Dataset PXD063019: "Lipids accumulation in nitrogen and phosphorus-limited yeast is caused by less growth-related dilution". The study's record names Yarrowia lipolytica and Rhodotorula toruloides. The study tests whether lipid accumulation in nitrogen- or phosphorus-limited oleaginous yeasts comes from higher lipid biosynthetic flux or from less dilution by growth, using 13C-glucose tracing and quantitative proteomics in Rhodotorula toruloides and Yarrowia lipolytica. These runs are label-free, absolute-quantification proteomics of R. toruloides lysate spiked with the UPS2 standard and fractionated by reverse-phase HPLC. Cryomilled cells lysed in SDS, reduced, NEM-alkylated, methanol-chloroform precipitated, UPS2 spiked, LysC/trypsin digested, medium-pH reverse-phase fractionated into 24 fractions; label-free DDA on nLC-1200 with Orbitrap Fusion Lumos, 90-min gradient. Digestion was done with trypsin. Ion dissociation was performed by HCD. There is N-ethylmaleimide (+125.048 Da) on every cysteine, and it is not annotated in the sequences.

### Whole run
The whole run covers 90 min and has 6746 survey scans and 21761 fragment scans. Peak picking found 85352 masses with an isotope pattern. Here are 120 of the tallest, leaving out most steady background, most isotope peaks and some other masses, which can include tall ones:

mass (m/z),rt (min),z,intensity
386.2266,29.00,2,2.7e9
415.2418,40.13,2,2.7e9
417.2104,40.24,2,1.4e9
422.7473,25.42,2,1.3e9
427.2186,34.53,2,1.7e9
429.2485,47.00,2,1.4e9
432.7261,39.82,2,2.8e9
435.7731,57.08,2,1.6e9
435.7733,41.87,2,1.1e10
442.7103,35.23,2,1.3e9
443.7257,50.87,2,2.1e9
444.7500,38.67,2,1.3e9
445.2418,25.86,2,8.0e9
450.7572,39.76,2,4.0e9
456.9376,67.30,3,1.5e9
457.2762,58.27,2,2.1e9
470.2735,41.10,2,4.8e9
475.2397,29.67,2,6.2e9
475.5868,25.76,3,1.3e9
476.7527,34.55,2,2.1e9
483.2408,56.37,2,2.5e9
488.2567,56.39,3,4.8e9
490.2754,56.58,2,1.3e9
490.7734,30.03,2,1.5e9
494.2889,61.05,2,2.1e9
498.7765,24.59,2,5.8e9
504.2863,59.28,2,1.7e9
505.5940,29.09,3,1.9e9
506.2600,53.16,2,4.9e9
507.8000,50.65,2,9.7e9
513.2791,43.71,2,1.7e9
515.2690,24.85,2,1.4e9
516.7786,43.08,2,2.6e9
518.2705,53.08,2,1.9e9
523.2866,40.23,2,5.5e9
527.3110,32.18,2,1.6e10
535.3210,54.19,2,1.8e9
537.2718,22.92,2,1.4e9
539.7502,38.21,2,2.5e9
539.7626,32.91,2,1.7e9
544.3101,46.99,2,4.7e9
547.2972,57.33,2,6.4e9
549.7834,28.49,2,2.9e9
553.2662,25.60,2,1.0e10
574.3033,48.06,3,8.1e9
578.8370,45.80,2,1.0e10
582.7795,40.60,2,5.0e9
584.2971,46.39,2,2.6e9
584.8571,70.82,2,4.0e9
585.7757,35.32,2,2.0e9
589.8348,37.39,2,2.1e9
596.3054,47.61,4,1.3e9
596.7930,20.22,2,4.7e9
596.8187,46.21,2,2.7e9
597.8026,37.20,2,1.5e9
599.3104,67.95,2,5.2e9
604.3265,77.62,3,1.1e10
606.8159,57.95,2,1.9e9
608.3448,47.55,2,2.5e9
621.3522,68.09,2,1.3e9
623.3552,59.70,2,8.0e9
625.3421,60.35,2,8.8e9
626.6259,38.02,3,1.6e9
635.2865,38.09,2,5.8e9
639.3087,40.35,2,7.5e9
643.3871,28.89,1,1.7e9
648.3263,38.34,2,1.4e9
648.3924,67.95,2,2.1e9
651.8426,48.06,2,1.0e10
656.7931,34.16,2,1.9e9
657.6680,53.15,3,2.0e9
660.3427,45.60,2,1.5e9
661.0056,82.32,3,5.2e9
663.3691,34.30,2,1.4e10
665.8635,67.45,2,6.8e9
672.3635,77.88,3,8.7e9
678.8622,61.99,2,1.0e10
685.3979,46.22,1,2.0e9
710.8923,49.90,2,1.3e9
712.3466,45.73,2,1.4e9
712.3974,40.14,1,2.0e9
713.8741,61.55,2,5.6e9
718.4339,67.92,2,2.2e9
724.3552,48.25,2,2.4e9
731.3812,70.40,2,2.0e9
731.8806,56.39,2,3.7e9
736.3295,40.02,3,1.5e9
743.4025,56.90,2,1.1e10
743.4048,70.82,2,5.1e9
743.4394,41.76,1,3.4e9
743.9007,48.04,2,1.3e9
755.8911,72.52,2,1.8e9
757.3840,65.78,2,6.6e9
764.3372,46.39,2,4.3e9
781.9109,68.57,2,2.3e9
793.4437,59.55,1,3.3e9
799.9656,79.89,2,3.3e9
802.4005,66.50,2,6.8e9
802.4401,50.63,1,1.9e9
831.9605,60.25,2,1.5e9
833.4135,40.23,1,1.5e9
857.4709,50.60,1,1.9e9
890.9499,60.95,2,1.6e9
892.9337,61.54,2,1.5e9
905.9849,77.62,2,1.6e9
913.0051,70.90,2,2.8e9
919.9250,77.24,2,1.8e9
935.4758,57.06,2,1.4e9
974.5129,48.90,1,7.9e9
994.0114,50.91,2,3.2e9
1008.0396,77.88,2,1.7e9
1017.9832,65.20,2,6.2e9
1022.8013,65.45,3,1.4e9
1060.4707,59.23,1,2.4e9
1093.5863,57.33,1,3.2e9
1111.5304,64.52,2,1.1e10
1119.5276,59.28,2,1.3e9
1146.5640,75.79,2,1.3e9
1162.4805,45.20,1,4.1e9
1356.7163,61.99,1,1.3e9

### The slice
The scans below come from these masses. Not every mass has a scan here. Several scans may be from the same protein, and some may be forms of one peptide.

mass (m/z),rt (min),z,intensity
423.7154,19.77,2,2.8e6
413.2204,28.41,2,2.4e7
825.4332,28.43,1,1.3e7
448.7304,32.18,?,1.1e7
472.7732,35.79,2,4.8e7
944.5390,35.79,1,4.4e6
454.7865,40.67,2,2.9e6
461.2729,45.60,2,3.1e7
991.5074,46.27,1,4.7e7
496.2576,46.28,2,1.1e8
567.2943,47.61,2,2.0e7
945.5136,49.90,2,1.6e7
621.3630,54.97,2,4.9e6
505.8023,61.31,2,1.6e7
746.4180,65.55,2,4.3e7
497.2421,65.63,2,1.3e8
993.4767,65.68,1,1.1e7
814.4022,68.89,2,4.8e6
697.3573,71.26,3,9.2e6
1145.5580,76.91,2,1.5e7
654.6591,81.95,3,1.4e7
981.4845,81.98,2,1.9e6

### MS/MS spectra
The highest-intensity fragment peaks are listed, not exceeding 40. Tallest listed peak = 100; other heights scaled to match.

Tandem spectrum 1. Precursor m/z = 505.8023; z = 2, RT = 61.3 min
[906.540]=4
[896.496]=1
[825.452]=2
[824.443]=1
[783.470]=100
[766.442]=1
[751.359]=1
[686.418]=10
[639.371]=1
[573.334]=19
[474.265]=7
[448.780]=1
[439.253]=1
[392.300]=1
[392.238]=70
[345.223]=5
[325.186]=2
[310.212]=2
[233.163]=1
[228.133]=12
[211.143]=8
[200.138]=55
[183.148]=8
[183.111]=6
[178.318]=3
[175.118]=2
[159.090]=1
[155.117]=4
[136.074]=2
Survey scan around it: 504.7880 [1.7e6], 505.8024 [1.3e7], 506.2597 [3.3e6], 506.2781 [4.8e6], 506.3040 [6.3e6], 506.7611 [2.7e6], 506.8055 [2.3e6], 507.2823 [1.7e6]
Fragment matches:
mz,ion
175.118,y1
345.223,y3
474.265,y4
573.334,y5
686.418,y6
783.470,y7
392.238,y7^2
448.780,y8^2
228.133,b2
325.186,b3
766.442,y7-NH3
200.138,a2
183.148,LP-CO internal
211.143,LP internal
310.212,PLV internal
439.253,PLVE internal
Putative peptide: NLPLVEGIR
Estimated probability: 0.99
Source protein: DNA replication licensing factor MCM6 (FGENESH: predicted gene_8.313, A0A0K3CIX4)

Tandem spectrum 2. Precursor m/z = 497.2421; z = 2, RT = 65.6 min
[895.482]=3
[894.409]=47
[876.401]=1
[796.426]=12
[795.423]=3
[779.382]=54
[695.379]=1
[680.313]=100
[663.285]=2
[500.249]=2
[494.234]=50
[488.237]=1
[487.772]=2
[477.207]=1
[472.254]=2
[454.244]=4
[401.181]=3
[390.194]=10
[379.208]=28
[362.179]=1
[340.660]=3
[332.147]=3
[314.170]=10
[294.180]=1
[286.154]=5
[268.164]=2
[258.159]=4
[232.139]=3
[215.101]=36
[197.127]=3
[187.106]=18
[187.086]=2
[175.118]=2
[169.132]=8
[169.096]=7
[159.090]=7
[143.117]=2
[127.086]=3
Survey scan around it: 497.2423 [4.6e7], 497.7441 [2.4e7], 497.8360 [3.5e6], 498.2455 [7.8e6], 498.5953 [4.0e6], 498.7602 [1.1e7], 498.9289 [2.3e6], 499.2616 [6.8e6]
Fragment matches:
mz,ion
175.118,y1
232.139,y2
379.208,y3
494.234,y4
680.313,y5
340.660,y5^2
779.382,y6
390.194,y6^2
894.409,y7
215.101,b2
314.170,b3
500.249,b4
362.179,y3-NH3
477.207,y4-NH3
663.285,y5-NH3
332.147,y5-NH3^2
876.401,y7-H2O
187.106,a2
472.254,a4
488.237,prec-H2O^2
258.159,VW-CO internal
286.154,VW internal
401.181,DVW internal
159.090,Imm-W
Putative peptide: VDVWDFGR
Estimated probability: 0.99
Source protein: glutamate--tRNA ligase (FGENESH: predicted gene_13.274, A0A0K3CNL8)

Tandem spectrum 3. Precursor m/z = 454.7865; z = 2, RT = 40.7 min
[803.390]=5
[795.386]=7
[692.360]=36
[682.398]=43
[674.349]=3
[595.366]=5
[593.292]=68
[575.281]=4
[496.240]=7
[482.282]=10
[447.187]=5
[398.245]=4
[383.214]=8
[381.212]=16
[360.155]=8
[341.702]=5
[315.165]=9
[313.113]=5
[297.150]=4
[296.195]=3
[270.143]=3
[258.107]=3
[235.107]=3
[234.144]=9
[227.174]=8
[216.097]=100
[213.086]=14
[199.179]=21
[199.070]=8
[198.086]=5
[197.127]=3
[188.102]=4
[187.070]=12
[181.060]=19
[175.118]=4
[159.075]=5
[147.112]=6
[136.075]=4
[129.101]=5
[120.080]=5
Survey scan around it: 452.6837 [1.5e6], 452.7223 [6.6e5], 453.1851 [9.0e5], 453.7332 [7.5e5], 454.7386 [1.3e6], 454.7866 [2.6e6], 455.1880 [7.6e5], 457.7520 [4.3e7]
Fragment matches:
mz,ion
175.118,y1
383.214,y3
482.282,y4
595.366,y5
682.398,y6
341.702,y6^2
398.245,y7^2
227.174,b2
296.195,b3-H2O
199.179,a2
Putative peptide: LLSLVAHR
Estimated probability: 0.99
Source protein: Ribosome biogenesis protein Noc4 (FGENESH: predicted gene_2.231, A0A0K3CDE7)

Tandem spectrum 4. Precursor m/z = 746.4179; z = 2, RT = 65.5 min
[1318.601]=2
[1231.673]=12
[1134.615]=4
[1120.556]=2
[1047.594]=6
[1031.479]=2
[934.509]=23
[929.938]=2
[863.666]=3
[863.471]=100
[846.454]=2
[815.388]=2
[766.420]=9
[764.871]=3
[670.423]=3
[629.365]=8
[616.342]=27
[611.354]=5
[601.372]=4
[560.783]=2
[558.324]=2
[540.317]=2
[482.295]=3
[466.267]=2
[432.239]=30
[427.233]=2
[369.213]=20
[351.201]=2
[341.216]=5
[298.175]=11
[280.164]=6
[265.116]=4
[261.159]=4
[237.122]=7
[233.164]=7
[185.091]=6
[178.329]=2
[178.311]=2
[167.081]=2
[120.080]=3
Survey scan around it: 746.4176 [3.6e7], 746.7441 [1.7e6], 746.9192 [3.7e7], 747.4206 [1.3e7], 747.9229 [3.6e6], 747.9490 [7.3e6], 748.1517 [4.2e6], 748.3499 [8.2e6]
Fragment matches:
mz,ion
766.420,y7
863.471,y8
432.239,y8^2
934.509,y9
1047.594,y10
1134.615,y11
1231.673,y12
616.342,y12^2
261.159,b2
558.324,b5
629.365,b6
846.454,y8-NH3
427.233,b4-H2O
540.317,b5-H2O
611.354,b6-H2O
233.164,a2
601.372,a6
167.081,PS-H2O internal
185.091,PS internal
280.164,PSL-H2O internal
298.175,PSL internal
369.213,PSLA internal
466.267,PSLAP internal
120.080,Imm-F
Putative peptide: LFPSLAPPATQPPR
Estimated probability: 0.90
Source protein: tRNA-splicing endonuclease subunit Sen54 N-terminal domain-containing protein (FGENESH: predicted gene_10.212, A0A0K3CIM4)

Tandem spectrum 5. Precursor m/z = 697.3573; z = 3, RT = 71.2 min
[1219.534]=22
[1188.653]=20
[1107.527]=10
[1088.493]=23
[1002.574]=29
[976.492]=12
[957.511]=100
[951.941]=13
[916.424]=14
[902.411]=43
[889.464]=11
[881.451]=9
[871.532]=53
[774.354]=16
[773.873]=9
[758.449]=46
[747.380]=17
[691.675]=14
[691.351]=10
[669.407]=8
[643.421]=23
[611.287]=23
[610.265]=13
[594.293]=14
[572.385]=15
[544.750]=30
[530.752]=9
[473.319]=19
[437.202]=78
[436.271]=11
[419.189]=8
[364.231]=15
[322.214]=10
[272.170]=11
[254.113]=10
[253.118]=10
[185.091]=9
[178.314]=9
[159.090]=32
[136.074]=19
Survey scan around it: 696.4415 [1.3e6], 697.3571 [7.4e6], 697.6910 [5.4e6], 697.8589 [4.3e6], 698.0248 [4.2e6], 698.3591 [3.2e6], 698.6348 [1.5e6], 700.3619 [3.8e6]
Fragment matches:
mz,ion
473.319,y4
572.385,y5
643.421,y6
322.214,y6^2
758.449,y7
871.532,y8
436.271,y8^2
1002.574,y9
1188.653,y10
611.287,b5
774.354,b6
902.411,b7
1088.493,b8
544.750,b8^2
1219.534,b9
610.265,b9^2
691.351,prec-H2O^3
691.675,prec-NH3^3
136.074,Imm-Y
159.090,Imm-W
Putative peptide: DRNPQYQWMLDAVGLRK
Estimated probability: 0.99
Source protein: glutamate--tRNA ligase (FGENESH: predicted gene_13.274, A0A0K3CNL8)

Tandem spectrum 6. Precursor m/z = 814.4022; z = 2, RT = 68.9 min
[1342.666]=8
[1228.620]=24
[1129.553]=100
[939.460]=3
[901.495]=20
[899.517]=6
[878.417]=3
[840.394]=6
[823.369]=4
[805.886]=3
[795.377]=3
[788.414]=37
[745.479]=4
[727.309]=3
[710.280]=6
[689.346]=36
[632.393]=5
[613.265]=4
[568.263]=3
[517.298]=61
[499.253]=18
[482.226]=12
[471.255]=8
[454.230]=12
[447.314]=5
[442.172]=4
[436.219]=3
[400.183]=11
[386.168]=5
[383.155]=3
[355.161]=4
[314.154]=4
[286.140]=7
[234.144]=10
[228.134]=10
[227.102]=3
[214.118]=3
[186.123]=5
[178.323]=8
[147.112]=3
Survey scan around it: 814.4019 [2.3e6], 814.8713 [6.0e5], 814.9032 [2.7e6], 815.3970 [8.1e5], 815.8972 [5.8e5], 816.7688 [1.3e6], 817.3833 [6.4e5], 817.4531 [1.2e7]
Fragment matches:
mz,ion
147.112,y1
234.144,y2
517.298,y5
689.346,y7
788.414,y8
901.495,y9
1129.553,y10
1228.620,y11
1342.666,y12
286.140,b3
400.183,b4
499.253,b5
727.309,b6
840.394,b7
939.460,b8
383.155,b4-NH3
482.226,b5-NH3
710.280,b6-NH3
823.369,b7-NH3
471.255,a5
805.886,prec-NH3^2
186.123,NV-CO internal
214.118,NV internal
228.134,LN internal
442.172,NVC internal
Putative peptide: GDLNVCIVGDPSVSK
Estimated probability: 0.99
Source protein: DNA replication licensing factor MCM6 (FGENESH: predicted gene_8.313, A0A0K3CIX4)

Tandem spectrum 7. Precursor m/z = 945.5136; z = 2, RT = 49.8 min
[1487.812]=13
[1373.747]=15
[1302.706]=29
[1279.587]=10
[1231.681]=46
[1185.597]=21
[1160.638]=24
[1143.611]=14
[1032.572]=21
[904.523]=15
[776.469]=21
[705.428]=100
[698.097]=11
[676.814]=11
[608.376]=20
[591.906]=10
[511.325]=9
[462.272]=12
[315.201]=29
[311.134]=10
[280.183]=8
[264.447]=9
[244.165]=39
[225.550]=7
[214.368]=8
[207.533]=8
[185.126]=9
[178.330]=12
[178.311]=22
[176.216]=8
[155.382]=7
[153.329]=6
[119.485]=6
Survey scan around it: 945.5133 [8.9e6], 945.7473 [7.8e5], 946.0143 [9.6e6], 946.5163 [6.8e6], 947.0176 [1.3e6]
Fragment matches:
mz,ion
244.165,y2
315.201,y3
511.325,y5
608.376,y6
705.428,y7
776.469,y8
904.523,y9
1032.572,y10
1160.638,y11
1231.681,y12
1302.706,y13
1373.747,y14
1487.812,y15
185.126,b2
1185.597,b12
1143.611,y11-NH3
462.272,PPPVA internal
Putative peptide: IAAFNAAAQQQAPPPVAPK
Estimated probability: 0.99
Source protein: BY PROTMAP: gi|472582264|gb|EMS19960.1| SH3 domain protein [Rhodosporidium toruloides NP11] gi|647399630|emb|CDR44528.1| RHTO0S09e05622g1_1 [Rhodosporidium toruloides] (FGENESH: predicted gene_11.112, A0A0K3CMR4)

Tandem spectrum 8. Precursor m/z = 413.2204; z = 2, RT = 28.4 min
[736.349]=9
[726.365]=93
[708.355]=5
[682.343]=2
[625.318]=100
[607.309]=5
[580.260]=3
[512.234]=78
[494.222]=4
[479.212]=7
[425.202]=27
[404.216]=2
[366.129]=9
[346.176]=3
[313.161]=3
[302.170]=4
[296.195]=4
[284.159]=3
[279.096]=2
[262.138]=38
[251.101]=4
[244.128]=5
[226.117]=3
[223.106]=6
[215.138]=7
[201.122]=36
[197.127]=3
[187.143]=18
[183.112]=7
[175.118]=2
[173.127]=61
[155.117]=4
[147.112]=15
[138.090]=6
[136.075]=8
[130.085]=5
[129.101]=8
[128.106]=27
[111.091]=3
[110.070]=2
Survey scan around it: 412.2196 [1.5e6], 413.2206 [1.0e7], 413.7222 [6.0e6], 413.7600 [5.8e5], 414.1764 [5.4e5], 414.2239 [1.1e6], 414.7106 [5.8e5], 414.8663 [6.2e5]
Fragment matches:
mz,ion
147.112,y1
262.138,y2
425.202,y3
512.234,y4
625.318,y5
313.161,y5^2
726.365,y6
201.122,b2
129.101,y1-H2O
130.085,y1-NH3
244.128,y2-H2O
494.222,y4-H2O
607.309,y5-H2O
708.355,y6-H2O
183.112,b2-H2O
296.195,b3-H2O
173.127,a2
404.216,prec-H2O^2
187.143,TI-CO internal
197.127,TI-H2O internal
215.138,TI internal
223.106,SY-CO internal
251.101,SY internal
279.096,YD internal
284.159,TIS-H2O internal
302.170,TIS internal
366.129,SYD internal
479.212,ISYD internal
136.075,Imm-Y
Putative peptide: VTISYDK
Estimated probability: 0.99
Source protein: DNA replication licensing factor MCM6 (FGENESH: predicted gene_8.313, A0A0K3CIX4)

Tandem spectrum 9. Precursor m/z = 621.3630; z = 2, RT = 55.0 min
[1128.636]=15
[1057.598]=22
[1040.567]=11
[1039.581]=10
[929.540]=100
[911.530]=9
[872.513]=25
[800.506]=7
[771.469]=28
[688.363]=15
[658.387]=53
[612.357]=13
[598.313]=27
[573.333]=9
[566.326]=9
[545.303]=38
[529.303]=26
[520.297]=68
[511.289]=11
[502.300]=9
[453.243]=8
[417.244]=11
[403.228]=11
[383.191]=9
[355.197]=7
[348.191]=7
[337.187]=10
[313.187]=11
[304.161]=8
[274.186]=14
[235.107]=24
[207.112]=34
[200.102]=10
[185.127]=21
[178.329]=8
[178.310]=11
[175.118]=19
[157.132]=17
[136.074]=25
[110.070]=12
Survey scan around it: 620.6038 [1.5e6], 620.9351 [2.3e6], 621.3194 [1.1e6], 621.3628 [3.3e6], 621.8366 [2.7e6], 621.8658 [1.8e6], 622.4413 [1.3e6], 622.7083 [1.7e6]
Fragment matches:
mz,ion
175.118,y1
304.161,y2
417.244,y3
545.303,y4
658.387,y5
771.469,y6
872.513,y7
929.540,y8
1057.598,y9
529.303,y9^2
1128.636,y10
185.127,b2
313.187,b3
911.530,y8-H2O
1039.581,y9-H2O
1040.567,y9-NH3
520.297,y9-H2O^2
453.243,b5-H2O
566.326,b6-H2O
157.132,a2
612.357,prec-H2O^2
200.102,AQ internal
Putative peptide: LAQGTIIQLER
Estimated probability: 0.99
Source protein: glutamate--tRNA ligase (FGENESH: predicted gene_13.274, A0A0K3CNL8)

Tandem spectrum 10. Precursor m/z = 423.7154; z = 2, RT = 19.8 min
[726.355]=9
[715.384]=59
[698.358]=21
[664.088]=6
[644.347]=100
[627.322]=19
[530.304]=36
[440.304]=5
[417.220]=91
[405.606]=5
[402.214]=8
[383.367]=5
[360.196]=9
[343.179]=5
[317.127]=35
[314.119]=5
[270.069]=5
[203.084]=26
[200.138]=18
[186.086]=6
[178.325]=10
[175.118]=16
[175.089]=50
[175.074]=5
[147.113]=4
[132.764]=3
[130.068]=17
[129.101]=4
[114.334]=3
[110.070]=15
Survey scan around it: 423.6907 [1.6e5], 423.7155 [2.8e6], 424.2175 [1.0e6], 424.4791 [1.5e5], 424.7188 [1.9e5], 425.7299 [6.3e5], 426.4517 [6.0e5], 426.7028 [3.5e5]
Fragment matches:
mz,ion
175.118,y1
360.196,y3
417.220,y4
530.304,y5
644.347,y6
715.384,y7
203.084,b2
317.127,b3
627.322,y6-NH3
698.358,y7-NH3
175.089,a2
186.086,AN internal
Putative peptide: MANLGGQR
Estimated probability: 0.99
Source protein: BY PROTMAP: gi|472582264|gb|EMS19960.1| SH3 domain protein [Rhodosporidium toruloides NP11] gi|647399630|emb|CDR44528.1| RHTO0S09e05622g1_1 [Rhodosporidium toruloides] (FGENESH: predicted gene_11.112, A0A0K3CMR4)

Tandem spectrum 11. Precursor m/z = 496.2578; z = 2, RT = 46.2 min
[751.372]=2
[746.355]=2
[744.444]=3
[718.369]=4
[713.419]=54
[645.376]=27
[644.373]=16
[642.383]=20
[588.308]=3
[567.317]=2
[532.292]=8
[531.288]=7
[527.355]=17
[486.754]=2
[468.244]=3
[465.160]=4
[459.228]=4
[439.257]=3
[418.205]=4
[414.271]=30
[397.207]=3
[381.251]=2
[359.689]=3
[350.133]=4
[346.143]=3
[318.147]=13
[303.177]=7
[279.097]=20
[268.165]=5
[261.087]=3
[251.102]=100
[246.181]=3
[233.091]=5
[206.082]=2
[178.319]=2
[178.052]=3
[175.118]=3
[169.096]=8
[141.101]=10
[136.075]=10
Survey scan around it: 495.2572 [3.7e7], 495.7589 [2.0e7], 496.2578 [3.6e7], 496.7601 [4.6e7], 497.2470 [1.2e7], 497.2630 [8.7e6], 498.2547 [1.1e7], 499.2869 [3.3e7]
Fragment matches:
mz,ion
246.181,y2
414.271,y4
527.355,y5
642.383,y6
713.419,y7
279.097,b2
350.133,b3
465.160,b4
261.087,b2-H2O
251.102,a2
141.101,PA-CO internal
169.096,PA internal
268.165,PAV internal
381.251,IPAV internal
397.207,ADIP internal
136.075,Imm-Y
Putative peptide: DYADIPAVK
Estimated probability: 0.99
Source protein: DNA replication licensing factor MCM6 (FGENESH: predicted gene_8.313, A0A0K3CIX4)

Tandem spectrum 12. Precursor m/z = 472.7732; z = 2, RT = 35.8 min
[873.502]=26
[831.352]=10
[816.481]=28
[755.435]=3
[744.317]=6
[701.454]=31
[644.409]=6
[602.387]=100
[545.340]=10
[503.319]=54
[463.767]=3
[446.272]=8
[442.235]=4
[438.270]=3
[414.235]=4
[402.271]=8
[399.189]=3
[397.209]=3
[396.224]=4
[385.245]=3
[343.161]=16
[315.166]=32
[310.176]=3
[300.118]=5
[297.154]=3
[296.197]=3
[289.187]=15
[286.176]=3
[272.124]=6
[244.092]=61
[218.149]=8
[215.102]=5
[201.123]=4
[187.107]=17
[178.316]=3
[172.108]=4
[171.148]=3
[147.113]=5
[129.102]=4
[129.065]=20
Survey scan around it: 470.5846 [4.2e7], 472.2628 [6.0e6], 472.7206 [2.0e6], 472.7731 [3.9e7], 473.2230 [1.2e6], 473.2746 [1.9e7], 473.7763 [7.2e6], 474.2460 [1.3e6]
Fragment matches:
mz,ion
147.113,y1
218.149,y2
289.187,y3
402.271,y4
503.319,y5
602.387,y6
701.454,y7
816.481,y8
873.502,y9
129.065,b2
244.092,b3
343.161,b4
129.102,y1-H2O
201.123,y2-NH3
385.245,y4-NH3
315.166,a4
463.767,prec-H2O^2
187.107,DV-CO internal
215.102,DV internal
272.124,GDV internal
286.176,TIA internal
Putative peptide: AGDVVTIAAK
Estimated probability: 0.99
Source protein: BY PROTMAP: gi|472582264|gb|EMS19960.1| SH3 domain protein [Rhodosporidium toruloides NP11] gi|647399630|emb|CDR44528.1| RHTO0S09e05622g1_1 [Rhodosporidium toruloides] (FGENESH: predicted gene_11.112, A0A0K3CMR4)

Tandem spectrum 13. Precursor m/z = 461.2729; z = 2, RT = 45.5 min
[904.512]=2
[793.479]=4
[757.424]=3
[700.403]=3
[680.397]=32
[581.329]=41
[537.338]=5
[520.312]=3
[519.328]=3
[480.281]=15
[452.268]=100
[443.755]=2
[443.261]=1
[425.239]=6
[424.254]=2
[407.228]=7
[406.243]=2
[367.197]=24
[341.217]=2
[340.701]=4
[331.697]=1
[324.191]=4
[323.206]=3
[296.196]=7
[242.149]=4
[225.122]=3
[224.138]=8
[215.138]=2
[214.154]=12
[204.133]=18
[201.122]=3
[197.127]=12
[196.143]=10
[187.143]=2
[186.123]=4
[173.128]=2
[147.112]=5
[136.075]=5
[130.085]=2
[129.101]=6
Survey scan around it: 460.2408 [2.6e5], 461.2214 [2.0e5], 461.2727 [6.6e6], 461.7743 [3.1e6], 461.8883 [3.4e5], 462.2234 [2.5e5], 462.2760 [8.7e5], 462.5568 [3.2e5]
Fragment matches:
mz,ion
147.112,y1
204.133,y2
367.197,y3
480.281,y4
581.329,y5
680.397,y6
340.701,y6^2
793.479,y7
242.149,b2
341.217,b3
129.101,y1-H2O
130.085,y1-NH3
186.123,y2-H2O
331.697,y6-H2O^2
224.138,b2-H2O
225.122,b2-NH3
323.206,b3-H2O
324.191,b3-NH3
424.254,b4-H2O
425.239,b4-NH3
537.338,b5-H2O
700.403,b6-H2O
757.424,b7-H2O
214.154,a2
452.268,prec-H2O^2
173.128,VT-CO internal
187.143,TL-CO internal
197.127,TL-H2O internal
201.122,VT internal
215.138,TL internal
136.075,Imm-Y
Putative peptide: QLVTLYGK
Estimated probability: 0.99
Source protein: DNA replication licensing factor MCM6 (FGENESH: predicted gene_8.313, A0A0K3CIX4)

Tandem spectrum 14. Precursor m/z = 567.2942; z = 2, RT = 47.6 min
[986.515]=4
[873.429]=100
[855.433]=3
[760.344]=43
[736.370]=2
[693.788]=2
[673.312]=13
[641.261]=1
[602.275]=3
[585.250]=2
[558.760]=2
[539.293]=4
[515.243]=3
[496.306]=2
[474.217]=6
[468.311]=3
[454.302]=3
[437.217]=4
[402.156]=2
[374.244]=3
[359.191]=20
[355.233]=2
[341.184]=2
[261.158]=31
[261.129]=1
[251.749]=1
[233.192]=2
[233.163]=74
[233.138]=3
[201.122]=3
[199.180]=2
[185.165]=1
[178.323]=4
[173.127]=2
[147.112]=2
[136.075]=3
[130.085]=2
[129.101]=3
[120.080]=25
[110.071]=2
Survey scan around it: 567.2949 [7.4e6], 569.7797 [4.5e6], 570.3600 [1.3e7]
Fragment matches:
mz,ion
147.112,y1
359.191,y3
474.217,y4
602.275,y5
673.312,y6
760.344,y7
873.429,y8
437.217,y8^2
986.515,y9
261.158,b2
374.244,b3
129.101,y1-H2O
130.085,y1-NH3
341.184,y3-H2O
585.250,y5-NH3
233.163,a2
173.127,LS-CO internal
201.122,LS internal
120.080,Imm-F
Putative peptide: FILSAQDPDK
Estimated probability: 0.99
Source protein: Geranylgeranyl transferase type-2 subunit beta (RHTO0S_08e00408g, A0A061B0K0)

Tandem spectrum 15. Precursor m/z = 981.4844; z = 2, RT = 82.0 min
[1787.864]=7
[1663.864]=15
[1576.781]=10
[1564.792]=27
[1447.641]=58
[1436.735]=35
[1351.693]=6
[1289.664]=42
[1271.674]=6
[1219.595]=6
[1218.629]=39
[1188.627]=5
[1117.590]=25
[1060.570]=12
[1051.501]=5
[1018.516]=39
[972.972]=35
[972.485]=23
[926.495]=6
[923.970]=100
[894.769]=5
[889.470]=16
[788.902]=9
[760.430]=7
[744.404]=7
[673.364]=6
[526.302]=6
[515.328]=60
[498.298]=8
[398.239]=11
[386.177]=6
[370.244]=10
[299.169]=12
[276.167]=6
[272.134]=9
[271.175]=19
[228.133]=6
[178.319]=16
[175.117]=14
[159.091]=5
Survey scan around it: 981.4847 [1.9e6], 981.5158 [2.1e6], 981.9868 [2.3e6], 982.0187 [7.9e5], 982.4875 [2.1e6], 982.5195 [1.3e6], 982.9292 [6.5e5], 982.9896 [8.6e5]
Fragment matches:
mz,ion
175.117,y1
515.328,y5
1060.570,y9
1188.627,y10
1351.693,y11
1576.781,y13
788.902,y13^2
923.970,y15^2
272.134,b2
386.177,b3
1447.641,b11
1787.864,b15
271.175,y2-NH3
498.298,y5-NH3
972.485,prec-H2O^2
972.972,prec-NH3^2
228.133,AVG internal
159.091,Imm-W
Putative peptide: DRNPQYQWMLDAVGLR
Estimated probability: 0.99
Source protein: glutamate--tRNA ligase (FGENESH: predicted gene_13.274, A0A0K3CNL8)
Apparently also in the isolation window: GAGIVQFATVEEAQTAITR (2+), giving y2 276.167, b4 299.169, b5 398.239, b7 673.364, b8 744.404, y7 760.430, y8 889.470, y9 1018.516, y10 1117.590, y11 1218.629, y12 1289.664, y13 1436.735, y14 1564.792, y15 1663.864

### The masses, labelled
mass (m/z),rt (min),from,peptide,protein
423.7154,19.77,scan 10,MANLGGQR,BY PROTMAP: gi|472582264|gb|EMS19960.1| SH3 domain protein [Rhodosporidium toruloides NP11] gi|647399630|emb|CDR44528.1| RHTO0S09e05622g1_1 [Rhodosporidium toruloides] (A0A0K3CMR4)
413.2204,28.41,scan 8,VTISYDK,DNA replication licensing factor MCM6 (A0A0K3CIX4)
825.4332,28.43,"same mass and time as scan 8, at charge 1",VTISYDK,DNA replication licensing factor MCM6 (A0A0K3CIX4)
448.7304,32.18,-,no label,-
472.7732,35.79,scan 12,AGDVVTIAAK,BY PROTMAP: gi|472582264|gb|EMS19960.1| SH3 domain protein [Rhodosporidium toruloides NP11] gi|647399630|emb|CDR44528.1| RHTO0S09e05622g1_1 [Rhodosporidium toruloides] (A0A0K3CMR4)
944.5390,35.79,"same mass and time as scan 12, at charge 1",AGDVVTIAAK,BY PROTMAP: gi|472582264|gb|EMS19960.1| SH3 domain protein [Rhodosporidium toruloides NP11] gi|647399630|emb|CDR44528.1| RHTO0S09e05622g1_1 [Rhodosporidium toruloides] (A0A0K3CMR4)
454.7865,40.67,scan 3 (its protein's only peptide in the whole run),LLSLVAHR,Ribosome biogenesis protein Noc4 (A0A0K3CDE7) (rests on one peptide)
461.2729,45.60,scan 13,QLVTLYGK,DNA replication licensing factor MCM6 (A0A0K3CIX4)
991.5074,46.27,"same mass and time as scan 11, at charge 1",DYADIPAVK,DNA replication licensing factor MCM6 (A0A0K3CIX4)
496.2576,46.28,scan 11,DYADIPAVK,DNA replication licensing factor MCM6 (A0A0K3CIX4)
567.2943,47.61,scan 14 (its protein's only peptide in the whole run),FILSAQDPDK,Geranylgeranyl transferase type-2 subunit beta (A0A061B0K0) (rests on one peptide)
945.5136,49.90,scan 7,IAAFNAAAQQQAPPPVAPK,BY PROTMAP: gi|472582264|gb|EMS19960.1| SH3 domain protein [Rhodosporidium toruloides NP11] gi|647399630|emb|CDR44528.1| RHTO0S09e05622g1_1 [Rhodosporidium toruloides] (A0A0K3CMR4)
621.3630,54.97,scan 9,LAQGTIIQLER,glutamate--tRNA ligase (A0A0K3CNL8)
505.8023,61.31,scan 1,NLPLVEGIR,DNA replication licensing factor MCM6 (A0A0K3CIX4)
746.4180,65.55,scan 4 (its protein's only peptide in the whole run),LFPSLAPPATQPPR,tRNA-splicing endonuclease subunit Sen54 N-terminal domain-containing protein (A0A0K3CIM4) (rests on one peptide)
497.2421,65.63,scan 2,VDVWDFGR,glutamate--tRNA ligase (A0A0K3CNL8)
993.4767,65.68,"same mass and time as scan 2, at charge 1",VDVWDFGR,glutamate--tRNA ligase (A0A0K3CNL8)
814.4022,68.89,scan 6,GDLNVCIVGDPSVSK,DNA replication licensing factor MCM6 (A0A0K3CIX4)
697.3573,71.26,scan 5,DRNPQYQWMLDAVGLRK,glutamate--tRNA ligase (A0A0K3CNL8)
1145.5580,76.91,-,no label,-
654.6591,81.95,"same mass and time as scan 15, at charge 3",DRNPQYQWMLDAVGLR,glutamate--tRNA ligase (A0A0K3CNL8)
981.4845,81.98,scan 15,DRNPQYQWMLDAVGLR,glutamate--tRNA ligase (A0A0K3CNL8)

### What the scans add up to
- Scans 1, 6, 8, 11 and 13: 5 peptides of DNA replication licensing factor MCM6 (FGENESH: predicted gene_8.313, A0A0K3CIX4). These scans cover residues 55-63, 194-202, 498-512, 703-710 and 828-834 of its 939 residues.
- Scans 2, 5, 9 and 15: 4 peptides of glutamate--tRNA ligase (FGENESH: predicted gene_13.274, A0A0K3CNL8). These scans cover residues 420-444 and 695-705 of its 835 residues.
- Scans 7, 10 and 12: 3 peptides of BY PROTMAP: gi|472582264|gb|EMS19960.1| SH3 domain protein [Rhodosporidium toruloides NP11] gi|647399630|emb|CDR44528.1| RHTO0S09e05622g1_1 [Rhodosporidium toruloides] (FGENESH: predicted gene_11.112, A0A0K3CMR4). These scans cover residues 181-199, 456-463 and 1266-1275 of its 1345 residues.